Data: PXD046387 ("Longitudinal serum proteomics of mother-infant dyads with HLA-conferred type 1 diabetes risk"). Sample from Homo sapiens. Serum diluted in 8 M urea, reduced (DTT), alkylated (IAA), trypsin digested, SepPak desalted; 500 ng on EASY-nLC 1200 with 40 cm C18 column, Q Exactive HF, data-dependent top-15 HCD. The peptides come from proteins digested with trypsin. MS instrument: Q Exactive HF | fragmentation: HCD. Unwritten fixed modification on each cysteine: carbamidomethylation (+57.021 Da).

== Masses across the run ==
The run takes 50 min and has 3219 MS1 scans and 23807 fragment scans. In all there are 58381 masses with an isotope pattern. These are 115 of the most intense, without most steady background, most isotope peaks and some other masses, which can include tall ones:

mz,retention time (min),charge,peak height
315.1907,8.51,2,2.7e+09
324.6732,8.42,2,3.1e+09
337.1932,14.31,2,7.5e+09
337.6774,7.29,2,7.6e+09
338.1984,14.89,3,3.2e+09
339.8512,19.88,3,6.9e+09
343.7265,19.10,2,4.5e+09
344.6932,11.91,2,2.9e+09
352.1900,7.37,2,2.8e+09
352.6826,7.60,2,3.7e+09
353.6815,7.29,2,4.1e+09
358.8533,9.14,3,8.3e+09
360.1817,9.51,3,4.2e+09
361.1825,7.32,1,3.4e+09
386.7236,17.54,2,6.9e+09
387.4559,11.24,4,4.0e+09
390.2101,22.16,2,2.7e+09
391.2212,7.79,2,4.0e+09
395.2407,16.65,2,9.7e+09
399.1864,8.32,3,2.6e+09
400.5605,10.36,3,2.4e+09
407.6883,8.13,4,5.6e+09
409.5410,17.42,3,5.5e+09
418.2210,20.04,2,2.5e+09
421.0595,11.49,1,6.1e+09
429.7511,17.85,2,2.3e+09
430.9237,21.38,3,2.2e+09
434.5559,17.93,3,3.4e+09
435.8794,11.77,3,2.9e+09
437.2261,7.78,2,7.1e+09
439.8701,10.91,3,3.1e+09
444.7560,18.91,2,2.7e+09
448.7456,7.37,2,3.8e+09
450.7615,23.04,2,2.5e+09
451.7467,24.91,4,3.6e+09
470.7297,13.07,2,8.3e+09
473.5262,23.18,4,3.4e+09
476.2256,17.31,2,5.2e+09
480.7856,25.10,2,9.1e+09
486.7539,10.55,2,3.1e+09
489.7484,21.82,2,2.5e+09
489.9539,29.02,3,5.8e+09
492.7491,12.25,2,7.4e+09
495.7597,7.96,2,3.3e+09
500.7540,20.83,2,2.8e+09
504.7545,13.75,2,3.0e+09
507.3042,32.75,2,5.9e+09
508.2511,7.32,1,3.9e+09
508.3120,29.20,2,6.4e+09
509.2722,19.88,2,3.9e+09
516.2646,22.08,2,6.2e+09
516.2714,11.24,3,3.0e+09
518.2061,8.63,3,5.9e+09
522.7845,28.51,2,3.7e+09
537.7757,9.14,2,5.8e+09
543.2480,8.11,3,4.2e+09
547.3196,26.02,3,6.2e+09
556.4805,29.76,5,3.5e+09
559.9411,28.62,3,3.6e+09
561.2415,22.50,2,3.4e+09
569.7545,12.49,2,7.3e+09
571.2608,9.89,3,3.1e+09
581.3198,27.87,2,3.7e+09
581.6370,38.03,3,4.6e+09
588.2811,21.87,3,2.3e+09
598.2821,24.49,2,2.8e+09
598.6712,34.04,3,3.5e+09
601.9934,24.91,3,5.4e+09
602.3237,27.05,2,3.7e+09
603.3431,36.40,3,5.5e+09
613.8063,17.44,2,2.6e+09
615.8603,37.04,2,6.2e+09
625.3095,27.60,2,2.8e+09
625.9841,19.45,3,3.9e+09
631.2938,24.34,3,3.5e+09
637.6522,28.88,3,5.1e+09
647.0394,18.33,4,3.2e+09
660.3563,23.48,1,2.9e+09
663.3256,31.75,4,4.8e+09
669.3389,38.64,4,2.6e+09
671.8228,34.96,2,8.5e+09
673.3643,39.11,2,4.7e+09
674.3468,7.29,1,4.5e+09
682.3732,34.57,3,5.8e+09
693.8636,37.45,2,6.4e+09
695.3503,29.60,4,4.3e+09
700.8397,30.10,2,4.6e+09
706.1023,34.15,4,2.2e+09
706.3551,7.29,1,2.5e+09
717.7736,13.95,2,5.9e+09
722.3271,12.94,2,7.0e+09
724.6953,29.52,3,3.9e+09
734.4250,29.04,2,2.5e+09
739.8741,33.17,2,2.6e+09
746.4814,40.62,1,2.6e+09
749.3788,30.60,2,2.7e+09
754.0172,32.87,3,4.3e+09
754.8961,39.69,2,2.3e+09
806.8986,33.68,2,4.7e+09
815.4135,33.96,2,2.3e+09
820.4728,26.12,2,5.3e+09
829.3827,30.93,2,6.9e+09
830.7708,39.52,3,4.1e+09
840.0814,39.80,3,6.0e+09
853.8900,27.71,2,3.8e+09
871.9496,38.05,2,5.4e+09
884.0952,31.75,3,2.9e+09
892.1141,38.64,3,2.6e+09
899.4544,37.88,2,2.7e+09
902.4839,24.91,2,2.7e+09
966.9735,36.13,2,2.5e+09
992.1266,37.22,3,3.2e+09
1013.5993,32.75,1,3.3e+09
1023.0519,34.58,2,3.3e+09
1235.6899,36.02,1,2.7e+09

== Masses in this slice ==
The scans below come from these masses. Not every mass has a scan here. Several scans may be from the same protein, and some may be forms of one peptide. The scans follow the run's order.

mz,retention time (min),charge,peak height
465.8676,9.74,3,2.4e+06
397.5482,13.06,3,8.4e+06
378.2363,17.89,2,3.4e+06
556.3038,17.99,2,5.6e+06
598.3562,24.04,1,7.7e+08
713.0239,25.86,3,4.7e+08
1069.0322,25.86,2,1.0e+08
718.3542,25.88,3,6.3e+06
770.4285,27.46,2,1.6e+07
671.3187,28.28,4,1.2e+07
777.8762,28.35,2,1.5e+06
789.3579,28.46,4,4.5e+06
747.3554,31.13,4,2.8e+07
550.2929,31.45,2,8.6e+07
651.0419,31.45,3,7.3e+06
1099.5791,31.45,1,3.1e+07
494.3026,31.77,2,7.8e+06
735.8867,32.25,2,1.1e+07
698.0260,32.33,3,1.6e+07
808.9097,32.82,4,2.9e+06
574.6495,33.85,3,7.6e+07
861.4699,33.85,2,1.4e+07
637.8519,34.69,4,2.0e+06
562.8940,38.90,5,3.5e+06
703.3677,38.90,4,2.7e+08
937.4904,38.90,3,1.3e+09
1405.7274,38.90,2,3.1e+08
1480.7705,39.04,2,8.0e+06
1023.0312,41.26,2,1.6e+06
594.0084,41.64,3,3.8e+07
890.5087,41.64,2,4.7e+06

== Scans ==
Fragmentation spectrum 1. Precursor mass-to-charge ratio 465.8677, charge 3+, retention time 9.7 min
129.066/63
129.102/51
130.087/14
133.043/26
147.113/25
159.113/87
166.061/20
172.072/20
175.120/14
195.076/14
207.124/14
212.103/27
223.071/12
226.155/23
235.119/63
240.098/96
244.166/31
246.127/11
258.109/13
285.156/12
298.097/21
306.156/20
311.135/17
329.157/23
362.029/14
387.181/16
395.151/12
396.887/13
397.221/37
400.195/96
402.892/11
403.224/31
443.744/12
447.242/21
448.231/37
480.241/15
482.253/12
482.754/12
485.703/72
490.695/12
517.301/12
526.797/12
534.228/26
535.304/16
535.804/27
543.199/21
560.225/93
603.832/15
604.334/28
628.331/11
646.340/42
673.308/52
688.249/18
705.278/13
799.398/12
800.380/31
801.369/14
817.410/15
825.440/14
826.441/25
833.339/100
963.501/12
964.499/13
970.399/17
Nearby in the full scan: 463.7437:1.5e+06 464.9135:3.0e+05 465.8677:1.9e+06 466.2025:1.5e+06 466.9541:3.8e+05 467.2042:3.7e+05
Marked peaks: none
Candidate: no reliable match

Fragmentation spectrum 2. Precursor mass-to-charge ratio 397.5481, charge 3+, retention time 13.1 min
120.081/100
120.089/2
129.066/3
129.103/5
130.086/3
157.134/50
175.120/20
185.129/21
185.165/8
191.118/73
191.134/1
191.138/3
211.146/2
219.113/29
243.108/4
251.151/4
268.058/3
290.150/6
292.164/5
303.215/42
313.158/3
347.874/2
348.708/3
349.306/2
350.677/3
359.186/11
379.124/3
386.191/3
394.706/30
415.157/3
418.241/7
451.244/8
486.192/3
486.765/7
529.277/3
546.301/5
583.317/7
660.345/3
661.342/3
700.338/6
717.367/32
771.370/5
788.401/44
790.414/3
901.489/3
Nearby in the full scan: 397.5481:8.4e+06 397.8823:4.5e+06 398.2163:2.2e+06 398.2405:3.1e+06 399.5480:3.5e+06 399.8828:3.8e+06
Marked peaks: 175.120 [y1 +R]; 303.215 [y2 +K]; 418.241 [y3 +D]; 546.301 [y4 +Q]; 660.345 [y5 +N]; 717.367 [y6 +G]; 359.186 [y6²⁺]; 788.401 [y7 +A]; 394.706 [y7²⁺]; 901.489 [y8 +L]; 451.244 [y8²⁺]; 486.765 [y9²⁺ +A]; 219.113 [b2 +AF]; 290.150 [b3 +A]; 529.277 [y4-NH3]; 700.338 [y6-NH3]; 350.677 [y6-NH3²⁺]; 771.370 [y7-NH3]; 386.191 [y7-NH3²⁺]; 191.118 [a2]; 129.066 [internal AG]; 157.134 [internal AL-CO]; 185.129 [internal AL]; 243.108 [internal NQ]; 415.157 [internal GNQD]; 120.081 [immonium F]
Candidate: AFALAGNQDKR
Conf.: 99%
Other candidates: none
Source protein: Alpha-2-macroglobulin (A2M, P01023)

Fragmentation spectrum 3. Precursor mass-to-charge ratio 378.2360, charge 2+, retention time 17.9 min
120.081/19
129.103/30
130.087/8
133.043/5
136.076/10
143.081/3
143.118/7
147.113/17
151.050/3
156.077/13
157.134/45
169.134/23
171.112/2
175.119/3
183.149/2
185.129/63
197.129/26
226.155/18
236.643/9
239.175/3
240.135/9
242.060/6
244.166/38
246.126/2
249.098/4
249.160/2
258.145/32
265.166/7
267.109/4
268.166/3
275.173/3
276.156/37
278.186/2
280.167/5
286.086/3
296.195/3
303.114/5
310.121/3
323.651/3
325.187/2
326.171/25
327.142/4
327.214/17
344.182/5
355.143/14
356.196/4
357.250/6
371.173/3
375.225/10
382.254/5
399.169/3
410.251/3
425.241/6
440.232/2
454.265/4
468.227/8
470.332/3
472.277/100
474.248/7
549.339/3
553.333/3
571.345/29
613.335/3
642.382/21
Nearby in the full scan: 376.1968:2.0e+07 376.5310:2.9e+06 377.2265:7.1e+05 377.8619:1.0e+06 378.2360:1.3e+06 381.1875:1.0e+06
Marked peaks: 147.113 [y1 +K]; 276.156 [y2 +E]; 375.225 [y3 +V]; 472.277 [y4 +P]; 236.643 [y4²⁺]; 571.345 [y5 +V]; 642.382 [y6 +A]; 185.129 [b2 +LA]; 129.103 [y1-H2O]; 130.087 [y1-NH3]; 258.145 [y2-H2O]; 454.265 [y4-H2O]; 553.333 [y5-H2O]; 157.134 [a2]; 143.118 [internal AV-CO]; 169.134 [internal VP-CO]; 171.112 [internal AV]; 197.129 [internal VP]; 268.166 [internal AVP]; 296.195 [internal VPV]; 326.171 [internal PVE]; 425.241 [internal VPVE]
Candidate: LAVPVEK
Conf.: 99%
Other candidates: none
Source protein: Alpha-2-macroglobulin (A2M, P01023)

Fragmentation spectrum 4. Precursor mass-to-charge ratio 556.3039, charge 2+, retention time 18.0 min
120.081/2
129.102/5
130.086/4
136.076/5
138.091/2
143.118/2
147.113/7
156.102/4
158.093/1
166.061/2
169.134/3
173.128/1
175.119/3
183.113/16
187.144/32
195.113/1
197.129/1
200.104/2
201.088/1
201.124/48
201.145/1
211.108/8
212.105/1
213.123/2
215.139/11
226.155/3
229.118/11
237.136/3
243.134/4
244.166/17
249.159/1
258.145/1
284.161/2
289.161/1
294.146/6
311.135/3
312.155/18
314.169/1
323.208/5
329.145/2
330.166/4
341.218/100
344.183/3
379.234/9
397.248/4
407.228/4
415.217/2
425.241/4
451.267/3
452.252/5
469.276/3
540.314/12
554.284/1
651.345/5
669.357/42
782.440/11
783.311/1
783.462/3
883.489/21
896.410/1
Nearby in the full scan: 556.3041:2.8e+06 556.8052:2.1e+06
Marked peaks: 147.113 [y1 +K]; 244.166 [y2 +P]; 341.218 [y3 +P]; 469.276 [y4 +Q]; 540.314 [y5 +A]; 669.357 [y6 +E]; 782.440 [y7 +I]; 883.489 [y8 +T]; 229.118 [b2 +EV]; 330.166 [b3 +T]; 129.102 [y1-H2O]; 130.086 [y1-NH3]; 226.155 [y2-H2O]; 323.208 [y3-H2O]; 451.267 [y4-H2O]; 452.252 [y4-NH3]; 651.345 [y6-H2O]; 211.108 [b2-H2O]; 312.155 [b3-H2O]; 425.241 [b4-H2O]; 554.284 [b5-H2O]; 201.124 [a2]; 187.144 [internal TI-CO]; 195.113 [internal PP]; 197.129 [internal TI-H2O]; 200.104 [internal AQ]; 201.088 [internal EA]; 215.139 [internal TI]; 243.134 [internal IE]; 311.135 [internal EAQ-H2O]; 314.169 [internal IEA]; 329.145 [internal EAQ]; 344.183 [internal TIE]; 415.217 [internal TIEA]
Candidate: EVTIEAQPPK
Conf.: 99%
Other candidates: none
Source protein: Pregnancy-specific beta-1-glycoprotein 9 (PSG9, Q00887)

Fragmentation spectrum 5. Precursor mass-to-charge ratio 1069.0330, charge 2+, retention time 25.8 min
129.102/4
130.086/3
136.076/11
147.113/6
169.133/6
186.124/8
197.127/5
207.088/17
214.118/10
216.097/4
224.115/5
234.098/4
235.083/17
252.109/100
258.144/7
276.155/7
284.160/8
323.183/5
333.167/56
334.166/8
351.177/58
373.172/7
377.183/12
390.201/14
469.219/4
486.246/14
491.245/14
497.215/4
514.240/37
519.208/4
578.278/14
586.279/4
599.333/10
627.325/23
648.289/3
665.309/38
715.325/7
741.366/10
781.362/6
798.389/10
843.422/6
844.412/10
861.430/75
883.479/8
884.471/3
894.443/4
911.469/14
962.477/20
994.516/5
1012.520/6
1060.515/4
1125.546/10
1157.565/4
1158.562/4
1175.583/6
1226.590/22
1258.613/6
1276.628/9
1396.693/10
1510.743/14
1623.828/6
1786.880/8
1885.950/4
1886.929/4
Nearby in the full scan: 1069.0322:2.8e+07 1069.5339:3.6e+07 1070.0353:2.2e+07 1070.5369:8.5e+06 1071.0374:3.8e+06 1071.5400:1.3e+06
Marked peaks: 147.113 [y1 +K]; 276.155 [y2 +E]; 390.201 [y3 +N]; 491.245 [y4 +T]; 578.278 [y5 +S]; 665.309 [y6 +S]; 861.430 [y8 +PV]; 962.477 [y9 +T]; 1125.546 [y10 +Y]; 1226.590 [y11 +T]; 1396.693 [y13 +GI]; 1510.743 [y14 +N]; 1623.828 [y15 +I]; 1786.880 [y16 +Y]; 1885.950 [y17 +V]; 252.109 [b2 +HN]; 351.177 [b3 +V]; 514.240 [b4 +Y]; 627.325 [b5 +I]; 741.366 [b6 +N]; 798.389 [b7 +G]; 911.469 [b8 +I]; 1012.520 [b9 +T]; 1175.583 [b10 +Y]; 1276.628 [b11 +T]; 129.102 [y1-H2O]; 130.086 [y1-NH3]; 258.144 [y2-H2O]; 373.172 [y3-NH3]; 648.289 [y6-NH3]; 843.422 [y8-H2O]; 844.412 [y8-NH3]; 234.098 [b2-H2O]; 235.083 [b2-NH3]; 333.167 [b3-H2O]; 497.215 [b4-NH3]; 781.362 [b7-NH3]; 894.443 [b8-NH3]; 994.516 [b9-H2O]; 1157.565 [b10-H2O]; 1158.562 [b10-NH3]; 1258.613 [b11-H2O]; 224.115 [a2]; 323.183 [a3]; 486.246 [a4]; 599.333 [a5]; 883.479 [a8]; 1060.515 [p-NH3²⁺]; 169.133 [internal PV-CO]; 186.124 [internal NV-CO]; 197.127 [internal PV]; 214.118 [internal NV]; 216.097 [internal TN]; 284.160 [internal PVS]; 377.183 [internal NVY]; 586.279 [internal PVSSTN]; 136.076 [immonium Y]
Candidate: HNVYINGITYTPVSSTNEK
Conf.: 98%
Other candidates: none
Source protein: Alpha-2-macroglobulin (A2M, P01023)

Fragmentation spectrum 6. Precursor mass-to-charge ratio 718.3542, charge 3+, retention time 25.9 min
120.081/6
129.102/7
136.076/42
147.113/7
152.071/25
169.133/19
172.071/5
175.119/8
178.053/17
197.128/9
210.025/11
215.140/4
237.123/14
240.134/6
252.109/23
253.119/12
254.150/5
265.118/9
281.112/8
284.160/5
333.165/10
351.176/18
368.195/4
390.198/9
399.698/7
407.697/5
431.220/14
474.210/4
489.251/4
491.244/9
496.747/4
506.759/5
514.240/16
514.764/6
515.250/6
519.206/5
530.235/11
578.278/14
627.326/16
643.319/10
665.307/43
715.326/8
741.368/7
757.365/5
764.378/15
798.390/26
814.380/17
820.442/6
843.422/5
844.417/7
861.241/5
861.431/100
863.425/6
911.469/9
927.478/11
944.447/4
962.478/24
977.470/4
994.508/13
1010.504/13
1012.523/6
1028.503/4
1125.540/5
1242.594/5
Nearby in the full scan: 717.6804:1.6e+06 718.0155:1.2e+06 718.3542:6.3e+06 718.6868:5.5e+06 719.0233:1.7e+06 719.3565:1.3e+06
Marked peaks: none
Candidate: unknown

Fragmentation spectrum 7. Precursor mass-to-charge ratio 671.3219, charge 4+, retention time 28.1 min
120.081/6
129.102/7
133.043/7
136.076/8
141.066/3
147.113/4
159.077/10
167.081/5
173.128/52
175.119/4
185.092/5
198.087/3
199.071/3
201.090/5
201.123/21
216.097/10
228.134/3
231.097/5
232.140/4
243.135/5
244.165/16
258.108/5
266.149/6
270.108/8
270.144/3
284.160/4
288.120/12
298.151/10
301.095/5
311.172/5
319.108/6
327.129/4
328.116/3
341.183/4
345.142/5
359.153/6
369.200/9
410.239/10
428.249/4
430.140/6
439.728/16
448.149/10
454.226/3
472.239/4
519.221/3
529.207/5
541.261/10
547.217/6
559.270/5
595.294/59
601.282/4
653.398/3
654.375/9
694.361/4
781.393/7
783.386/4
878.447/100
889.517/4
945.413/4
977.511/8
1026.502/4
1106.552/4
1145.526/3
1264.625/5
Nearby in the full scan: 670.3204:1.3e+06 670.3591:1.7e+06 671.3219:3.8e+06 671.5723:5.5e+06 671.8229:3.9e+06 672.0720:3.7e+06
Marked peaks: 175.119 [y1 +R]; 232.140 [y2 +G]; 369.200 [y3 +H]; 595.294 [y5 +PE]; 298.151 [y5²⁺]; 694.361 [y6 +V]; 781.393 [y7 +S]; 878.447 [y8 +P]; 439.728 [y8²⁺]; 977.511 [y9 +V]; 1106.552 [y10 +E]; 1264.625 [y12 +GT]; 201.123 [b2 +TV]; 559.270 [b6]; 1145.526 [b11]; 270.144 [b3-H2O]; 341.183 [b4-H2O]; 541.261 [b6-H2O]; 783.386 [b8-H2O]; 173.128 [a2]; 141.066 [internal SA-H2O]; 159.077 [internal SA]; 167.081 [internal PS-H2O]; 185.092 [internal PS]; 198.087 [internal SQ-H2O]; 216.097 [internal SQ]; 231.097 [internal TE]; 243.135 [internal LE]; 258.108 [internal QE]; 266.149 [internal VPS-H2O]; 270.108 [internal SAE-H2O]; 284.160 [internal VPS]; 288.120 [internal SAE]; 301.095 [internal CGT-H2O]; 319.108 [internal CGT]; 327.129 [internal ESQ-H2O]; 345.142 [internal ESQ]; 359.153 [internal SAEA]; 448.149 [internal CGTE]; 133.043 [immonium C(cam)]
Candidate: TVSAEALESQELCGTEVPSVPEHGR
Conf.: 99%
Other candidates: none
Source protein: Alpha-2-macroglobulin (A2M, P01023)

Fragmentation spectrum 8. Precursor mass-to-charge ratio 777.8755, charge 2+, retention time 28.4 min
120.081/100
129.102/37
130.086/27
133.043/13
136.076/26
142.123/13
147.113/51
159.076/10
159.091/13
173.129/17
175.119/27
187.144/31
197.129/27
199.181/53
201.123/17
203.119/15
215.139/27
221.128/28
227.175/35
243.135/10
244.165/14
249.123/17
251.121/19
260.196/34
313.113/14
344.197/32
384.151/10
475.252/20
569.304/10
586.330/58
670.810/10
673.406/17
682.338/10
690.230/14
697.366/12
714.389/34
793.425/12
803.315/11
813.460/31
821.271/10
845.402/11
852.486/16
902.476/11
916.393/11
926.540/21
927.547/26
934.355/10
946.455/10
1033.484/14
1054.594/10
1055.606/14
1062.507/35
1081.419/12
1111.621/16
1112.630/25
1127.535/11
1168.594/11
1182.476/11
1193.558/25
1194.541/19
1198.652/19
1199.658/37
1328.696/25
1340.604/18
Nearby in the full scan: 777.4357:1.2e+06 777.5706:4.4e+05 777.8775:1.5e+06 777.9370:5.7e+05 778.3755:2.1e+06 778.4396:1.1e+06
Marked peaks: 147.113 [y1 +K]; 260.196 [y2 +L]; 673.406 [y5 +HYI]; 902.476 [y7 +ND]; 1062.507 [y8 +C]; 1193.558 [y9 +M]; 1340.604 [y10 +F]; 670.810 [y10²⁺]; 215.139 [b2 +IT]; 1182.476 [b9]; 129.102 [y1-H2O]; 130.086 [y1-NH3]; 197.129 [b2-H2O]; 344.197 [b3-H2O]; 187.144 [a2]; 120.081 [immonium F]; 133.043 [immonium C(cam)]; 136.076 [immonium Y]
Candidate: ITFMCNDHYILK
Conf.: 99%
Other candidates: none
Source protein: C4b-binding protein beta chain (C4BPB, P20851)

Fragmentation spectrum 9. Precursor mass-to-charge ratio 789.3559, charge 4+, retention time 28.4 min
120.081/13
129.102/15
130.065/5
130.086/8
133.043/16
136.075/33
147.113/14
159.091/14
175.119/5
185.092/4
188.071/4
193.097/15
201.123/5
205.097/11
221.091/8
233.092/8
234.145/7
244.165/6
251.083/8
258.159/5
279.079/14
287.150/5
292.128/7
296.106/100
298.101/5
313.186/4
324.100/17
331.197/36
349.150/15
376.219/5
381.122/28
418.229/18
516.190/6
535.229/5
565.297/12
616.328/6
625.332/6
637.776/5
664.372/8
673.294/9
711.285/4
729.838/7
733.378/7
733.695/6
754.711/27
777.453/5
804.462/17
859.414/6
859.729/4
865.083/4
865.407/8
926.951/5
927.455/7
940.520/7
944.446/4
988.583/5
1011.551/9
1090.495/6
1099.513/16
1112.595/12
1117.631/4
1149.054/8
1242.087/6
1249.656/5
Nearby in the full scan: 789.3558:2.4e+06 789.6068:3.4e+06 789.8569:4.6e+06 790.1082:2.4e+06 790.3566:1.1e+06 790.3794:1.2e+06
Marked peaks: 147.113 [y1 +K]; 234.145 [y2 +S]; 331.197 [y3 +P]; 418.229 [y4 +S]; 565.297 [y5 +F]; 664.372 [y6 +V]; 777.453 [y7 +L]; 940.520 [y8 +Y]; 1011.551 [y9 +A]; 1112.595 [y10 +T]; 1249.656 [y11 +H]; 625.332 [y11²⁺]; 926.951 [y16²⁺]; 1099.513 [y19²⁺ +SEE]; 1149.054 [y20²⁺ +V]; 1242.087 [y21²⁺ +W]; 944.446 [y24³⁺ +GYQ]; 324.100 [b2 +CY]; 381.122 [b3 +G]; 129.102 [y1-H2O]; 130.086 [y1-NH3]; 313.186 [y3-H2O]; 616.328 [y11-H2O²⁺]; 1090.495 [y19-H2O²⁺]; 711.285 [b11-H2O²⁺]; 133.043 [a1]; 296.106 [a2]; 185.092 [internal SP]; 193.097 [internal YG-CO]; 221.091 [internal YG]; 292.128 [internal YQ]; 349.150 [internal GYQ]; 535.229 [internal GYQW]; 120.081 [immonium F]; 136.075 [immonium Y]; 159.091 [immonium W]; 927.455 [y16²⁺ 13C]
Candidate: CYGYQWVSEEHEEAHHTAYLVFSPSK
Conf.: 99%
Other candidates: none
Source protein: Alpha-2-macroglobulin (A2M, P01023)

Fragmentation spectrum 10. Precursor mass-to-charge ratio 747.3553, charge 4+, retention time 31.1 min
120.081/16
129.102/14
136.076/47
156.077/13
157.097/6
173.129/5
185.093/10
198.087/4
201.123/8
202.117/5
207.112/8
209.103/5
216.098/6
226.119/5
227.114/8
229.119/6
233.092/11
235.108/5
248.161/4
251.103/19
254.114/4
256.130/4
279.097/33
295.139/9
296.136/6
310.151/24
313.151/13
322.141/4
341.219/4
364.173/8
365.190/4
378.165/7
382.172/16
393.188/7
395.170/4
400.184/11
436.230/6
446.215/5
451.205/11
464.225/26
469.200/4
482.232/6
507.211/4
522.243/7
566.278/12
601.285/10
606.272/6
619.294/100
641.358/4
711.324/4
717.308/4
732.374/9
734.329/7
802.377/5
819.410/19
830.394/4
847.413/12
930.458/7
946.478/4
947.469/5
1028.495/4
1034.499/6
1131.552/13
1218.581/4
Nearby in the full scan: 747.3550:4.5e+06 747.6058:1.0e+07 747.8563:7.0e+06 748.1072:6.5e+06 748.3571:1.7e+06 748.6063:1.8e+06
Marked peaks: 156.077 [y1 +H]; 227.114 [y2 +A]; 364.173 [y3 +H]; 451.205 [y4 +S]; 522.243 [y5 +A]; 619.294 [y6 +P]; 310.151 [y6²⁺]; 732.374 [y7 +L]; 819.410 [y8 +S]; 947.469 [y9 +Q]; 1034.499 [y10 +S]; 1131.552 [y11 +P]; 566.278 [y11²⁺]; 1218.581 [y12 +S]; 279.097 [b2 +YD]; 378.165 [b3 +V]; 507.211 [b4 +E]; 711.324 [b12²⁺]; 209.103 [y2-H2O]; 601.285 [y6-H2O]; 802.377 [b14-H2O²⁺]; 251.103 [a2]; 157.097 [internal SP-CO]; 173.129 [internal LS-CO]; 185.093 [internal SP]; 198.087 [internal SQ-H2O]; 201.123 [internal LS]; 207.112 [internal SF-CO]; 216.098 [internal SQ]; 229.119 [internal VE]; 235.108 [internal SF]; 256.130 [internal PAS]; 295.139 [internal PSQ-H2O]; 296.136 [internal ASH]; 313.151 [internal PSQ]; 322.141 [internal SFS]; 393.188 [internal PASH]; 400.184 [internal SPSQ]; 464.225 [internal PASHA]; 120.081 [immonium F]; 136.076 [immonium Y]
Candidate: YDVENCLANKVDLSFSPSQSLPASHAH
Conf.: 98%
Other candidates: none
Source protein: Alpha-2-macroglobulin (A2M, P01023)

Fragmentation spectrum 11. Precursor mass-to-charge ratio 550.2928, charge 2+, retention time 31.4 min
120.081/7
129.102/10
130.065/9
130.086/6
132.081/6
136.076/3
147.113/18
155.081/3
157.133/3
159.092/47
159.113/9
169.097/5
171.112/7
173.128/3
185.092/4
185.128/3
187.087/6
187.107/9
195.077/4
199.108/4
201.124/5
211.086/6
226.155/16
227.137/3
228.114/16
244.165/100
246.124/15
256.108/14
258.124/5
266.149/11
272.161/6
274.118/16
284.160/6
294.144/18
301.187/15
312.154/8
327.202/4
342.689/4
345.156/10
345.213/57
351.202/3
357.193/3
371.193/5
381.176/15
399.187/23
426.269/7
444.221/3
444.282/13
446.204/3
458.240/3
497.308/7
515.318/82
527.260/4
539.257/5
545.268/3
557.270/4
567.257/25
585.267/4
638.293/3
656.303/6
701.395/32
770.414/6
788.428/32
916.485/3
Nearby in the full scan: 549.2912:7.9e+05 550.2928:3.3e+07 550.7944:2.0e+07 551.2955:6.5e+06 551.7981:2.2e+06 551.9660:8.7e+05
Marked peaks: 147.113 [y1 +K]; 244.165 [y2 +P]; 345.213 [y3 +T]; 444.282 [y4 +V]; 515.318 [y5 +A]; 701.395 [y6 +W]; 351.202 [y6²⁺]; 788.428 [y7 +S]; 312.154 [b3 +[Gln->pyro-Glu]-QTV]; 399.187 [b4 +S]; 585.267 [b5 +W]; 656.303 [b6 +A]; 129.102 [y1-H2O]; 130.086 [y1-NH3]; 226.155 [y2-H2O]; 227.137 [y2-NH3]; 327.202 [y3-H2O]; 426.269 [y4-H2O]; 497.308 [y5-H2O]; 342.689 [y6-NH3²⁺]; 770.414 [y7-H2O]; 195.077 [b2-H2O]; 294.144 [b3-H2O]; 381.176 [b4-H2O]; 567.257 [b5-H2O]; 638.293 [b6-H2O]; 185.092 [a2]; 284.160 [a3]; 371.193 [a4]; 557.270 [a5]; 159.113 [internal VS-CO]; 169.097 [internal VS-H2O]; 171.112 [internal AV]; 173.128 [internal TV-CO]; 187.107 [internal VS]; 199.108 [internal TP]; 201.124 [internal TV]; 246.124 [internal SW-CO]; 256.108 [internal SW-H2O]; 258.124 [internal WA]; 272.161 [internal AVT]; 274.118 [internal SW]; 345.156 [internal SWA]; 357.193 [internal WAV]; 444.221 [internal VSWA]; 458.240 [internal WAVT]; 159.092 [immonium W]
Candidate: [Gln->pyro-Glu]-QTVSWAVTPK
Conf.: 99%
Other candidates: none
Source protein: Alpha-2-macroglobulin (A2M, P01023)

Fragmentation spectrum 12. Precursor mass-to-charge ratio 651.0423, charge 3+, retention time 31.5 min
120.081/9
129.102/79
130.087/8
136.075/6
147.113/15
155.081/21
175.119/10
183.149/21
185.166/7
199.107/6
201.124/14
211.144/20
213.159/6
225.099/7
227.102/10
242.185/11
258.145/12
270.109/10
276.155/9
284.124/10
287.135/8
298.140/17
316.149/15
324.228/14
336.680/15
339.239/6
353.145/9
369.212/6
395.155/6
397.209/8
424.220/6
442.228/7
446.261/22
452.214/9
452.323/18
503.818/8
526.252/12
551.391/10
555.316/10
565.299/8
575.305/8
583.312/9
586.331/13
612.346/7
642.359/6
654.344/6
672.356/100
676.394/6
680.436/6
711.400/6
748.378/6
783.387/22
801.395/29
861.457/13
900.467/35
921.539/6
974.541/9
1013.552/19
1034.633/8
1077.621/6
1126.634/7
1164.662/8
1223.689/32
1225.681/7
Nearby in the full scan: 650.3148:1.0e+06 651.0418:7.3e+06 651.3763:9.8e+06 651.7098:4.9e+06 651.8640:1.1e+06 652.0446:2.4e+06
Marked peaks: 147.113 [y1 +K]; 276.155 [y2 +E]; 446.261 [y4 +GL]; 575.305 [y5 +E]; 672.356 [y6 +P]; 336.680 [y6²⁺]; 801.395 [y7 +E]; 900.467 [y8 +V]; 1013.552 [y9 +L]; 1126.634 [y10 +L]; 1223.689 [y11 +P]; 612.346 [y11²⁺]; 676.394 [y12²⁺ +K]; 287.135 [b2 +[Carbamyl]-KD]; 129.102 [y1-H2O]; 130.087 [y1-NH3]; 258.145 [y2-H2O]; 654.344 [y6-H2O]; 783.387 [y7-H2O]; 442.228 [y8-NH3²⁺]; 270.109 [b2-NH3]; 583.312 [b5-NH3]; 711.400 [b6-NH3]; 921.539 [b8-NH3]; 1034.633 [b9-NH3]; 183.149 [internal PL-CO]; 185.166 [internal VI-CO]; 199.107 [internal EP-CO]; 201.124 [internal TV]; 211.144 [internal PL]; 213.159 [internal VI]; 227.102 [internal EP]; 242.185 [internal IK]; 284.124 [internal PEG]; 298.140 [internal DTV-H2O]; 316.149 [internal DTV]; 324.228 [internal PLL]; 339.239 [internal IKP]; 397.209 [internal PEGL]; 452.323 [internal IKPL]; 526.252 [internal PEGLE]
Candidate: [Carbamyl]-KDTVIKPLLVEPEGLEK
Conf.: 85%
Other candidates: none
Source protein: Alpha-2-macroglobulin (A2M, P01023)

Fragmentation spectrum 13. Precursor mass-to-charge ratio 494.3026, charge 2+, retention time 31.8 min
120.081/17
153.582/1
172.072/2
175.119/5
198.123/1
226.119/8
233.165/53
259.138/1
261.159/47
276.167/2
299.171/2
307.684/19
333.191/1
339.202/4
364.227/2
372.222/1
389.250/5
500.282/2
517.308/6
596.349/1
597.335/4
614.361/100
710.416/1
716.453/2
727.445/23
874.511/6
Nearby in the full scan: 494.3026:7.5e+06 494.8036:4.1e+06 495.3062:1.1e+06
Marked peaks: 175.119 [y1 +R]; 276.167 [y2 +T]; 389.250 [y3 +I]; 517.308 [y4 +Q]; 614.361 [y5 +P]; 307.684 [y5²⁺]; 727.445 [y6 +I]; 364.227 [y6²⁺]; 874.511 [y7 +F]; 261.159 [b2 +LF]; 259.138 [y2-NH3]; 372.222 [y3-NH3]; 500.282 [y4-NH3]; 596.349 [y5-H2O]; 597.335 [y5-NH3]; 299.171 [y5-NH3²⁺]; 710.416 [y6-NH3]; 233.165 [a2]; 198.123 [internal PQ-CO]; 226.119 [internal PQ]; 339.202 [internal IPQ]; 120.081 [immonium F]
Candidate: LFIPQITR
Conf.: 99%
Other candidates: none
Source protein: Pregnancy-specific beta-1-glycoprotein 9 (PSG9, Q00887)

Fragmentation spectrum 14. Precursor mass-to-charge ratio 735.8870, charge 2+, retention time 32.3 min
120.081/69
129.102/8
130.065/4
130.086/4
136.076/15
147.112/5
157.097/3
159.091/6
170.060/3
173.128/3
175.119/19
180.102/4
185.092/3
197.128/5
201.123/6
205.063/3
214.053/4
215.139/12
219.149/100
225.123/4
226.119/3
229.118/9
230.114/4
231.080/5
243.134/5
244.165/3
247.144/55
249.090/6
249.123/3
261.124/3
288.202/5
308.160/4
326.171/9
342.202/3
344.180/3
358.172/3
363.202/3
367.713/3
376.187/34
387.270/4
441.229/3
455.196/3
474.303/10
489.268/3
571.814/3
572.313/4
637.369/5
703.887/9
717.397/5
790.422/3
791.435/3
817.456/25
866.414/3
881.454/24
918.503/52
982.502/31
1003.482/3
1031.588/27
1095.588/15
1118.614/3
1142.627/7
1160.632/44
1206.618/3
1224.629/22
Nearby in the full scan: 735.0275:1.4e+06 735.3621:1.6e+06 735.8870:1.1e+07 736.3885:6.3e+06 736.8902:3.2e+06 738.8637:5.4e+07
Marked peaks: 175.119 [y1 +R]; 288.202 [y2 +I]; 387.270 [y3 +V]; 474.303 [y4 +S]; 637.369 [y5 +Y]; 367.713 [y6²⁺ +P]; 881.454 [y7 +M[Oxidation]]; 441.229 [y7²⁺]; 982.502 [y8 +T]; 1095.588 [y9 +L]; 1224.629 [y10 +E]; 247.144 [b2 +FV]; 376.187 [b3 +E]; 489.268 [b4 +L]; 717.397 [y6-NH3]; 817.456 [y7-CH4SO]; 918.503 [y8-CH4SO]; 1031.588 [y9-CH4SO]; 1160.632 [y10-CH4SO]; 1206.618 [y10-H2O]; 358.172 [b3-H2O]; 572.313 [b5-H2O]; 219.149 [a2]; 703.887 [p-CH4SO²⁺]; 197.128 [internal LT-H2O]; 201.123 [internal VE-CO]; 215.139 [internal LT]; 225.123 [internal EL-H2O]; 229.118 [internal VE]; 231.080 [internal TM[Oxidation]-H2O]; 243.134 [internal EL]; 249.090 [internal TM[Oxidation]]; 261.124 [internal PY]; 326.171 [internal ELT-H2O]; 342.202 [internal VEL]; 344.180 [internal ELT]; 120.081 [immonium F]; 136.076 [immonium Y]
Candidate: FVELTM[Oxidation]PYSVIR
Conf.: 99%
Other candidates: none
Source protein: Alpha-2-macroglobulin (A2M, P01023) (or a close relative)

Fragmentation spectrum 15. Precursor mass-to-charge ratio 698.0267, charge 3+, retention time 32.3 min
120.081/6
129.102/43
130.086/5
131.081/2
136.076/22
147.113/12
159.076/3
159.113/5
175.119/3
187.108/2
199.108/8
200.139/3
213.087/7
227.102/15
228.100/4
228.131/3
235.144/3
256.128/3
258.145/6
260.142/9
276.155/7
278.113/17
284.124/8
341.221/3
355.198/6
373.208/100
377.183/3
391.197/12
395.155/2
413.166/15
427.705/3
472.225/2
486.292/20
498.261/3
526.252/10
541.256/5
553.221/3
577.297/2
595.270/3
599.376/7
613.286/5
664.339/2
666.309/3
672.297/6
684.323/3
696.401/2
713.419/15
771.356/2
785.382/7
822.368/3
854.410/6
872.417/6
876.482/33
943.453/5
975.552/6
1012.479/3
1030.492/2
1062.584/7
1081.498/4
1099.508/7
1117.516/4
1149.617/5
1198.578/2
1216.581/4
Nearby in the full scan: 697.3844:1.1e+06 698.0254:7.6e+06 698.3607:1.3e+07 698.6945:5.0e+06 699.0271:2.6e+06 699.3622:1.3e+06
Marked peaks: 147.113 [y1 +K]; 276.155 [y2 +E]; 373.208 [y3 +P]; 187.108 [y3²⁺]; 486.292 [y4 +L]; 599.376 [y5 +L]; 713.419 [y6 +N]; 876.482 [y7 +Y]; 975.552 [y8 +V]; 1062.584 [y9 +S]; 1149.617 [y10 +S]; 260.142 [b2 +MK]; 472.225 [b4 +PD]; 672.297 [b6 +AE]; 785.382 [b7 +L]; 872.417 [b8 +S]; 943.453 [b9 +A]; 1030.492 [b10 +S]; 1117.516 [b11 +S]; 1216.581 [b12 +V]; 129.102 [y1-H2O]; 130.086 [y1-NH3]; 258.145 [y2-H2O]; 355.198 [y3-H2O]; 228.100 [b4-NH3²⁺]; 854.410 [b8-H2O]; 427.705 [b8-H2O²⁺]; 1012.479 [b10-H2O]; 1099.508 [b11-H2O]; 1198.578 [b12-H2O]; 131.081 [internal SA-CO]; 159.076 [internal SA]; 199.108 [internal PE-CO]; 213.087 [internal PD]; 227.102 [internal PE]; 278.113 [internal YN]; 284.124 [internal PDA]; 377.183 [internal VYN]; 391.197 [internal YNL]; 413.166 [internal PDAE]; 526.252 [internal PDAEL]; 613.286 [internal PDAELS]; 136.076 [immonium Y]
Candidate: MKPDAELSASSVYNLLPEK
Conf.: 99%
Other candidates: none
Source protein: Alpha-2-macroglobulin (A2M, P01023)

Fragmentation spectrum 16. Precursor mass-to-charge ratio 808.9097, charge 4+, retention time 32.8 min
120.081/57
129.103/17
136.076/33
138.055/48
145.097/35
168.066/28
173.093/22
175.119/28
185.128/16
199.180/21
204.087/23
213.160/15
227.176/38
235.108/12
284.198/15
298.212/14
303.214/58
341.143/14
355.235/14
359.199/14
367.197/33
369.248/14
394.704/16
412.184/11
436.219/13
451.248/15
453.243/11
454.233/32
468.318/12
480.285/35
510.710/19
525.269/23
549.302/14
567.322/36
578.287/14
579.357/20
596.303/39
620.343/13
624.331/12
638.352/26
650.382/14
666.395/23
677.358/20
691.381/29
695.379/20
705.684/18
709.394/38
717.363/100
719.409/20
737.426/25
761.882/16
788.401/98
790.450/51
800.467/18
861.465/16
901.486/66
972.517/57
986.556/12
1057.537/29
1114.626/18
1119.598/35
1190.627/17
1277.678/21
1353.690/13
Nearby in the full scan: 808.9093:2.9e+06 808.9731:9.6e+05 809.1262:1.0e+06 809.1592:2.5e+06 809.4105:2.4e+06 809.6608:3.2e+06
Relative to scan 2, the neutral mass is about 2041.99 Da heavier. The peaks in common include that scan's y1, y2, y6, y7, y7²⁺, y8 and y8²⁺.
Marked peaks: 175.119 [y1 +R]; 303.214 [y2 +K]; 717.363 [y6]; 788.401 [y7 +A]; 394.704 [y7²⁺]; 901.486 [y8 +L]; 451.248 [y8²⁺]; 972.517 [y9 +A]; 1119.598 [y10 +F]; 1190.627 [y11 +A]; 1353.690 [y12 +Y]; 861.465 [y16²⁺]; 173.093 [b2 +TA]; 510.710 [b10²⁺]; 412.184 [b4-H2O]; 145.097 [a2]; 185.128 [internal AL]; 199.180 [internal LL-CO]; 227.176 [internal LL]; 235.108 [internal AY]; 298.212 [internal ALL]; 369.248 [internal ALLA]; 120.081 [immonium F]; 136.076 [immonium Y]
Candidate: TAQEGDHGSHVYTKALLAYAFALAGNQDKR
Conf.: 90%
Other candidates: none
Source protein: Alpha-2-macroglobulin (A2M, P01023)

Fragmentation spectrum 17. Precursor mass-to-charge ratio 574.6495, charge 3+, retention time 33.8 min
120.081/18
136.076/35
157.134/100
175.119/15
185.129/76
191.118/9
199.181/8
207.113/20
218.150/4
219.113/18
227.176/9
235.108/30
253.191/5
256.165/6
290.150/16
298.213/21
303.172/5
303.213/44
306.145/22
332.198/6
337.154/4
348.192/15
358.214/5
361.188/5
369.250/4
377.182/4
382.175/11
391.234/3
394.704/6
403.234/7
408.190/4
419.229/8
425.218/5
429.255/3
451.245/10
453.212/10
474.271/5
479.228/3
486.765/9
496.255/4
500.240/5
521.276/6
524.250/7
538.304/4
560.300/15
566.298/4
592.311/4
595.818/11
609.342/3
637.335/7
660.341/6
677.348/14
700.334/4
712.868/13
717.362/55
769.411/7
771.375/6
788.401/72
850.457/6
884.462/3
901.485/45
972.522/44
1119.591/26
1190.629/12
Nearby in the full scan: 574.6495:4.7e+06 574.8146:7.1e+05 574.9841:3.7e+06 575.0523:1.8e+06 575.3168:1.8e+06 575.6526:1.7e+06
Against scan 2, this peptide measures about 531.30 Da heavier. Recurring here: that scan's y2, y5, y6, y7, y7²⁺, y8, y8²⁺ and y9²⁺.
Marked peaks: 175.119 [y1 +R]; 303.213 [y2 +K]; 660.341 [y5 +NQD]; 717.362 [y6 +G]; 788.401 [y7 +A]; 394.704 [y7²⁺]; 901.485 [y8 +L]; 451.245 [y8²⁺]; 972.522 [y9 +A]; 486.765 [y9²⁺]; 1119.591 [y10 +F]; 560.300 [y10²⁺]; 1190.629 [y11 +A]; 595.818 [y11²⁺]; 677.348 [y12²⁺ +Y]; 712.868 [y13²⁺ +A]; 769.411 [y14²⁺ +L]; 185.129 [b2 +AL]; 298.213 [b3 +L]; 369.250 [b4 +A]; 700.334 [y6-NH3]; 771.375 [y7-NH3]; 884.462 [y8-NH3]; 157.134 [a2]; 191.118 [internal AF-CO]; 199.181 [internal LL-CO]; 207.113 [internal AY-CO]; 219.113 [internal AF]; 227.176 [internal LL]; 235.108 [internal AY]; 256.165 [internal ALA]; 290.150 [internal AFA]; 306.145 [internal AYA]; 332.198 [internal FAL]; 348.192 [internal LAY]; 382.175 [internal YAF]; 403.234 [internal AFAL]; 419.229 [internal LAYA]; 453.212 [internal AYAF]; 120.081 [immonium F]; 136.076 [immonium Y]
Candidate: ALLAYAFALAGNQDKR
Conf.: 99%
Other candidates: none
Source protein: Alpha-2-macroglobulin (A2M, P01023)

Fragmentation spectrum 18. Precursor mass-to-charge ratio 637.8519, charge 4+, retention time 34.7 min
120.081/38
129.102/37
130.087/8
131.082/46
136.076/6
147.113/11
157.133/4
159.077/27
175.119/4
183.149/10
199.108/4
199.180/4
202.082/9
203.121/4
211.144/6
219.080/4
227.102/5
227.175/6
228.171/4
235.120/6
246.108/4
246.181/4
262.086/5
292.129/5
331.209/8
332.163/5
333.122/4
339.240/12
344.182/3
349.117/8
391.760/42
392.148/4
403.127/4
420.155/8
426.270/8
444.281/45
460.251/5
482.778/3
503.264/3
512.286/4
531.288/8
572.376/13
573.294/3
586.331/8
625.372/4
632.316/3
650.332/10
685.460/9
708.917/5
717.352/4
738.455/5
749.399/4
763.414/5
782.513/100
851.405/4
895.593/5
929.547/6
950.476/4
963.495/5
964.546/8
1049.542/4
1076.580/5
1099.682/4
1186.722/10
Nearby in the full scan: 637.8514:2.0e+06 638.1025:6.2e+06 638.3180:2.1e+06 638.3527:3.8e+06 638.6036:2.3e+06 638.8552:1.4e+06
Marked peaks: 147.113 [y1 +K]; 246.181 [y2 +V]; 444.281 [y4 +PT]; 572.376 [y5 +K]; 685.460 [y6 +L]; 782.513 [y7 +P]; 391.760 [y7²⁺]; 895.593 [y8 +I]; 1099.682 [y10 +GF]; 1186.722 [y11 +S]; 708.917 [y13²⁺ +MV]; 929.547 [y17²⁺]; 159.077 [b2 +SA]; 246.108 [b3 +S]; 129.102 [y1-H2O]; 130.087 [y1-NH3]; 228.171 [y2-H2O]; 426.270 [y4-H2O]; 131.082 [a2]; 183.149 [internal IP-CO]; 199.108 [internal PT]; 202.082 [internal SN]; 211.144 [internal IP]; 219.080 [internal M[Oxidation]A]; 262.086 [internal NM[Oxidation]]; 292.129 [internal SGF]; 332.163 [internal M[Oxidation]AI]; 333.122 [internal NM[Oxidation]A]; 339.240 [internal PLK]; 349.117 [internal SNM[Oxidation]]; 420.155 [internal ASNM[Oxidation]]; 120.081 [immonium F]
Candidate: SASNM[Oxidation]AIVDVKMVSGFIPLKPTVK
Conf.: 98%
Other candidates: none
Source protein: Alpha-2-macroglobulin (A2M, P01023)

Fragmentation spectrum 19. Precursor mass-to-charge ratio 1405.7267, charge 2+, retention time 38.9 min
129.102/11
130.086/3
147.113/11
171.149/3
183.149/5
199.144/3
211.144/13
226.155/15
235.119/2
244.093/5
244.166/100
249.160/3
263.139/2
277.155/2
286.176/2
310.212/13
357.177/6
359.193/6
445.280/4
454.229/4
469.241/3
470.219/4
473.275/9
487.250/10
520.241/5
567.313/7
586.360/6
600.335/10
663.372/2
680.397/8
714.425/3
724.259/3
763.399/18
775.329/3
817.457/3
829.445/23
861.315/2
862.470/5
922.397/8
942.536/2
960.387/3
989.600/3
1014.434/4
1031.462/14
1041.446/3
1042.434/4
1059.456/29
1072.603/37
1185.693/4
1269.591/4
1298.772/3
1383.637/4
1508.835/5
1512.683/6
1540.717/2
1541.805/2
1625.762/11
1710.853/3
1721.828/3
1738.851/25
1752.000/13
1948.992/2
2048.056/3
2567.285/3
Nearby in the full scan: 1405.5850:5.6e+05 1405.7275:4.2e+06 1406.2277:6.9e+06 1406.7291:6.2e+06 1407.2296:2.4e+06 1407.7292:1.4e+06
Marked peaks: 147.113 [y1 +K]; 244.166 [y2 +P]; 359.193 [y3 +D]; 487.250 [y4 +Q]; 600.335 [y5 +I]; 763.399 [y6 +Y]; 862.470 [y7 +V]; 1072.603 [y9 +PL]; 1185.693 [y10 +I]; 1298.772 [y11 +L]; 1752.000 [y15]; 199.144 [b2 +VV]; 286.176 [b3 +S]; 775.329 [b7]; 922.397 [b8 +F]; 1059.456 [b9 +H]; 1269.591 [b11 +PL]; 1383.637 [b12 +N]; 1512.683 [b13 +E]; 1625.762 [b14 +L]; 1738.851 [b15 +I]; 1948.992 [b17 +PL]; 2048.056 [b18 +V]; 2567.285 [b22]; 129.102 [y1-H2O]; 130.086 [y1-NH3]; 226.155 [y2-H2O]; 469.241 [y4-H2O]; 1041.446 [b9-H2O]; 1042.434 [b9-NH3]; 1721.828 [b15-NH3]; 171.149 [a2]; 1031.462 [a9]; 1710.853 [a15]; 183.149 [internal PL-CO]; 211.144 [internal PL]; 235.119 [internal HP]; 244.093 [internal EN]; 249.160 [internal YI-CO]; 263.139 [internal VY]; 277.155 [internal YI]; 310.212 [internal PLV]; 357.177 [internal LNE]; 454.229 [internal PLNE]; 473.275 [internal PLVY]; 520.241 [internal YIQD]; 567.313 [internal PLNEL]; 586.360 [internal PLVYI]; 680.397 [internal PLNELI]
Candidate: VVSMDENFHPLNELIPLVYIQDPK
Conf.: 99%
Other candidates: none
Source protein: Alpha-2-macroglobulin (A2M, P01023)

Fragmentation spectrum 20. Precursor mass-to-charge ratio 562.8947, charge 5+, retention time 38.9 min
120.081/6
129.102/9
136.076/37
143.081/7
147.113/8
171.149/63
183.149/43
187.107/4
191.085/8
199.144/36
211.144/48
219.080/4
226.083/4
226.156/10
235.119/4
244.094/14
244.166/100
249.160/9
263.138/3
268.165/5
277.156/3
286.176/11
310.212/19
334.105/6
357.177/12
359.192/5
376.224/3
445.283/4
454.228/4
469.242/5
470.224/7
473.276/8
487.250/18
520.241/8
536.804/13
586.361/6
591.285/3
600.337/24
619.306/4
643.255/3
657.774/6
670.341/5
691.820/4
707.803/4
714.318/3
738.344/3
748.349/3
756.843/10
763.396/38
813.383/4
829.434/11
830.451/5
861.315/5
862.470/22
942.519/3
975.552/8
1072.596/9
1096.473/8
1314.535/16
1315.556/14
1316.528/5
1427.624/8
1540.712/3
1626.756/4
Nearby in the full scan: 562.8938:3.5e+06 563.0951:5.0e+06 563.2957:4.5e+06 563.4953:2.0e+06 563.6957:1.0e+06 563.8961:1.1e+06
The same neutral mass as scan 19, in a different charge state and at about the same time. Recurring here: scan 19's y1, y2, y3, y4, y5, y6, y7 and y9.
Marked peaks: 147.113 [y1 +K]; 244.166 [y2 +P]; 359.192 [y3 +D]; 487.250 [y4 +Q]; 600.337 [y5 +I]; 763.396 [y6 +Y]; 862.470 [y7 +V]; 975.552 [y8 +L]; 1072.596 [y9 +P]; 536.804 [y9²⁺]; 199.144 [b2 +VV]; 286.176 [b3 +S]; 756.843 [b13²⁺]; 813.383 [b14²⁺ +L]; 129.102 [y1-H2O]; 226.156 [y2-H2O]; 469.242 [y4-H2O]; 470.224 [y4-NH3]; 268.165 [b3-H2O]; 171.149 [a2]; 183.149 [internal PL-CO]; 187.107 [internal VS]; 191.085 [internal SM-CO]; 211.144 [internal PL]; 219.080 [internal SM]; 226.083 [internal EN-H2O]; 235.119 [internal HP]; 244.094 [internal EN]; 249.160 [internal YI-CO]; 263.138 [internal VY]; 277.156 [internal YI]; 310.212 [internal PLV]; 334.105 [internal SMD]; 357.177 [internal LNE]; 376.224 [internal LVY]; 454.228 [internal PLNE]; 473.276 [internal PLVY]; 520.241 [internal YIQD]; 586.361 [internal PLVYI]; 120.081 [immonium F]; 136.076 [immonium Y]
Candidate: VVSMDENFHPLNELIPLVYIQDPK
Conf.: 99%
Other candidates: none
Source protein: Alpha-2-macroglobulin (A2M, P01023)

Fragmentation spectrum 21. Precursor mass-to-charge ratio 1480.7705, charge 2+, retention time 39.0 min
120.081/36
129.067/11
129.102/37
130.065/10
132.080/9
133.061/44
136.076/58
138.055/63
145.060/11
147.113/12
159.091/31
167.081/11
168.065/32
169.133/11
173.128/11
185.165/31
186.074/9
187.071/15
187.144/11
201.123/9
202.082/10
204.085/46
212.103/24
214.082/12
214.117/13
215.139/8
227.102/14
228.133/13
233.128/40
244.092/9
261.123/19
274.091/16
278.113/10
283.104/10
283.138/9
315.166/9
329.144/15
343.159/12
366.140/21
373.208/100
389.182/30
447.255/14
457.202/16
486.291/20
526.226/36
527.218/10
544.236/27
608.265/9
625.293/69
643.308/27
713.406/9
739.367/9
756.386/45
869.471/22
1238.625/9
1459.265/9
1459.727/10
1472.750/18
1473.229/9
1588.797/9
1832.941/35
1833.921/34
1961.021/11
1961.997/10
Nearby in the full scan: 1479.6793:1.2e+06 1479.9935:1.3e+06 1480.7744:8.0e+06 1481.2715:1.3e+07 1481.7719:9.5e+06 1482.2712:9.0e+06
Against scan 15, the neutral mass is about 868.47 Da heavier. Recurring here: scan 15's y1, y3 and y4.
Marked peaks: 147.113 [y1 +K]; 373.208 [y3 +PE]; 486.291 [y4 +L]; 1832.941 [y17]; 1961.021 [y18 +K]; 214.117 [b2 +[Carbamyl]-AV]; 329.144 [b3 +D]; 457.202 [b4 +Q]; 544.236 [b5 +S]; 643.308 [b6 +V]; 756.386 [b7 +L]; 869.471 [b8 +L]; 129.102 [y1-H2O]; 526.226 [b5-H2O]; 625.293 [b6-H2O]; 739.367 [b7-NH3]; 315.166 [internal QSV]; 343.159 [internal VDQ]; 136.076 [immonium Y]
Candidate: [Carbamyl]-AVDQSVLLMKPDAELSASSVYNLLPEK
Conf.: 90%
Other candidates: none
Source protein: Alpha-2-macroglobulin (A2M, P01023)

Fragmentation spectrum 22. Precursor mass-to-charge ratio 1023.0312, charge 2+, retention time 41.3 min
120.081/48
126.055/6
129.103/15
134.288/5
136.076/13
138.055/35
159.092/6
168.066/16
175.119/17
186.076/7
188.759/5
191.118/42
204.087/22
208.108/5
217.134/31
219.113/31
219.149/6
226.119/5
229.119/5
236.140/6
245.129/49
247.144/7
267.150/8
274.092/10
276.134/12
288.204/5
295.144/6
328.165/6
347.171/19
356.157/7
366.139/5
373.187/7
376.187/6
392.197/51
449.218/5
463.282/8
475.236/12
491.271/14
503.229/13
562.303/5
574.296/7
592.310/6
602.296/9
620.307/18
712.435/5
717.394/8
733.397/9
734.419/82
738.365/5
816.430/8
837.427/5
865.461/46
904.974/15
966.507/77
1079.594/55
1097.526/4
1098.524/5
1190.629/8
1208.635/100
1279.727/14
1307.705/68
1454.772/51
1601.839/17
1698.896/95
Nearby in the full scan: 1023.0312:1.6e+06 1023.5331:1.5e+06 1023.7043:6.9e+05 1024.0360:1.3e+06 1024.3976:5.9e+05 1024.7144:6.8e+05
Marked peaks: 175.119 [y1 +R]; 288.204 [y2 +I]; 734.419 [y6]; 865.461 [y7 +M]; 966.507 [y8 +T]; 1079.594 [y9 +L]; 1208.635 [y10 +E]; 1307.705 [y11 +V]; 1454.772 [y12 +F]; 1601.839 [y13 +F]; 1698.896 [y14 +P]; 219.113 [b2 +AF]; 347.171 [b3 +Q]; 738.365 [b6 +PFF]; 837.427 [b7 +V]; 717.394 [y6-NH3]; 1190.629 [y10-H2O]; 904.974 [y15-H2O²⁺]; 191.118 [a2]; 217.134 [internal PF-CO]; 219.149 [internal FV-CO]; 226.119 [internal QP]; 229.119 [internal VE]; 245.129 [internal PF]; 247.144 [internal FV]; 267.150 [internal FF-CO]; 276.134 [internal FQ]; 295.144 [internal FF]; 373.187 [internal FQP]; 376.187 [internal FVE]; 392.197 [internal PFF]; 620.307 [internal PFFVE]; 733.397 [internal PFFVEL]; 120.081 [immonium F]; 136.076 [immonium Y]
Candidate: AFQPFFVELTMPYSVIR
Conf.: 99%
Other candidates: none
Source protein: Alpha-2-macroglobulin (A2M, P01023) (or a close relative)

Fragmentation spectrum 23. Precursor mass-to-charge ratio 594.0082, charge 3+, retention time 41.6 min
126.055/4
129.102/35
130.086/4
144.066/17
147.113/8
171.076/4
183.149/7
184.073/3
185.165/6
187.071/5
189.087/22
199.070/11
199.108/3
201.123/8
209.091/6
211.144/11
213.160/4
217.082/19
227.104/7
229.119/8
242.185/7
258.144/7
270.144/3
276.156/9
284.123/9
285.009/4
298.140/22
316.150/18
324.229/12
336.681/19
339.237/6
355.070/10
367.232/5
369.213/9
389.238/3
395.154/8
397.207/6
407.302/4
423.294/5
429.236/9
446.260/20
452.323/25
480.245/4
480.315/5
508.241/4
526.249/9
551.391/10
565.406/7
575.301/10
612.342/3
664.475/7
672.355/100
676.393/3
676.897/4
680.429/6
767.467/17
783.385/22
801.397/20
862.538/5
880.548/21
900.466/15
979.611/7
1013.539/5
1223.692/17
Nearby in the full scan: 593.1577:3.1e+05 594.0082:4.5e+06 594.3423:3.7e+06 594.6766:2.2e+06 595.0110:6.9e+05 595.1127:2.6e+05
Relative to scan 12, the neutral mass is about 171.10 Da lighter. Recurring here: that scan's y6, y6²⁺, y7, y8, y9, y11, y11²⁺ and y12²⁺.
Marked peaks: 147.113 [y1 +K]; 276.156 [y2 +E]; 389.238 [y3 +L]; 446.260 [y4 +G]; 575.301 [y5 +E]; 672.355 [y6 +P]; 336.681 [y6²⁺]; 801.397 [y7 +E]; 900.466 [y8 +V]; 1013.539 [y9 +L]; 1223.692 [y11 +PL]; 612.342 [y11²⁺]; 676.393 [y12²⁺ +K]; 217.082 [b2 +DT]; 316.150 [b3 +V]; 429.236 [b4 +I]; 767.467 [b7 +KPL]; 880.548 [b8 +L]; 979.611 [b9 +V]; 129.102 [y1-H2O]; 130.086 [y1-NH3]; 258.144 [y2-H2O]; 783.385 [y7-H2O]; 199.070 [b2-H2O]; 298.140 [b3-H2O]; 862.538 [b8-H2O]; 189.087 [a2]; 183.149 [internal PL-CO]; 185.165 [internal VI-CO]; 187.071 [internal EG]; 199.108 [internal EP-CO]; 201.123 [internal TV]; 209.091 [internal EP-H2O]; 211.144 [internal PL]; 213.160 [internal VI]; 227.104 [internal EP]; 229.119 [internal VE]; 242.185 [internal IK]; 284.123 [internal PEG]; 324.229 [internal PLL]; 339.237 [internal IKP]; 397.207 [internal PEGL]; 423.294 [internal PLLV]; 452.323 [internal IKPL]; 526.249 [internal PEGLE]; 676.897 [y12²⁺ 13C]
Candidate: DTVIKPLLVEPEGLEK
Conf.: 99%
Other candidates: none
Source protein: Alpha-2-macroglobulin (A2M, P01023)

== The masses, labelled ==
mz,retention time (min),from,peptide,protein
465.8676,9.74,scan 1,not assigned,-
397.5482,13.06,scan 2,AFALAGNQDKR,A2M
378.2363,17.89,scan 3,LAVPVEK,A2M
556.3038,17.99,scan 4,EVTIEAQPPK,PSG9
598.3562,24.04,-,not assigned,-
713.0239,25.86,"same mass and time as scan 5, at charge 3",HNVYINGITYTPVSSTNEK,A2M
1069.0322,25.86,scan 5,HNVYINGITYTPVSSTNEK,A2M
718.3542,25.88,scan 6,not assigned,-
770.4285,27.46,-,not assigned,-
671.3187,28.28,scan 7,TVSAEALESQELCGTEVPSVPEHGR,A2M
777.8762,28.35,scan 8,ITFMCNDHYILK,C4BPB
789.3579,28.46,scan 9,CYGYQWVSEEHEEAHHTAYLVFSPSK,A2M
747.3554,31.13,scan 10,YDVENCLANKVDLSFSPSQSLPASHAH,A2M
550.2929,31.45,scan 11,[Gln->pyro-Glu]-QTVSWAVTPK,A2M
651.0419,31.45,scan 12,[Carbamyl]-KDTVIKPLLVEPEGLEK,A2M
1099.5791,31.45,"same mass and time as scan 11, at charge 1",[Gln->pyro-Glu]-QTVSWAVTPK,A2M
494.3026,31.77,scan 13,LFIPQITR,PSG9
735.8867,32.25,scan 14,FVELTM[Oxidation]PYSVIR,A2M (or a close relative)
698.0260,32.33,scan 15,MKPDAELSASSVYNLLPEK,A2M
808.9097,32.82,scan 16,TAQEGDHGSHVYTKALLAYAFALAGNQDKR,A2M
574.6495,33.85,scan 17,ALLAYAFALAGNQDKR,A2M
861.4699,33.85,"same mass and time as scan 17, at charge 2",ALLAYAFALAGNQDKR,A2M
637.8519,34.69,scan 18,SASNM[Oxidation]AIVDVKMVSGFIPLKPTVK,A2M
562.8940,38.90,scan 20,VVSMDENFHPLNELIPLVYIQDPK,A2M
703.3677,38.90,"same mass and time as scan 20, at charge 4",VVSMDENFHPLNELIPLVYIQDPK,A2M
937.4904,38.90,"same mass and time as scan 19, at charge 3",VVSMDENFHPLNELIPLVYIQDPK,A2M
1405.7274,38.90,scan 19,VVSMDENFHPLNELIPLVYIQDPK,A2M
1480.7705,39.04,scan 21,[Carbamyl]-AVDQSVLLMKPDAELSASSVYNLLPEK,A2M
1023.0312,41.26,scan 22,AFQPFFVELTMPYSVIR,A2M (or a close relative)
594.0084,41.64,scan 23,DTVIKPLLVEPEGLEK,A2M
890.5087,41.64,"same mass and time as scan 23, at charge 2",DTVIKPLLVEPEGLEK,A2M

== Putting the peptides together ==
- Scans 2, 3, 5, 7, 9, 10, 11, 12, 14, 15, 16, 17, 18, 19, 20, 21, 22 and 23: 17 peptides of Alpha-2-macroglobulin (A2M, P01023). These scans cover residues 148-171, 431-456, 558-584, 599-625, 646-664, 788-804, 835-841, 854-863, 871-912, 1134-1163 and 1374-1397 of its 1474 residues. 2 of the peptides could also come from a close relative.
- Scans 4 and 13: 2 peptides of Pregnancy-specific beta-1-glycoprotein 9 (PSG9, Q00887). These scans cover residues 35-44 and 379-386 of its 426 residues.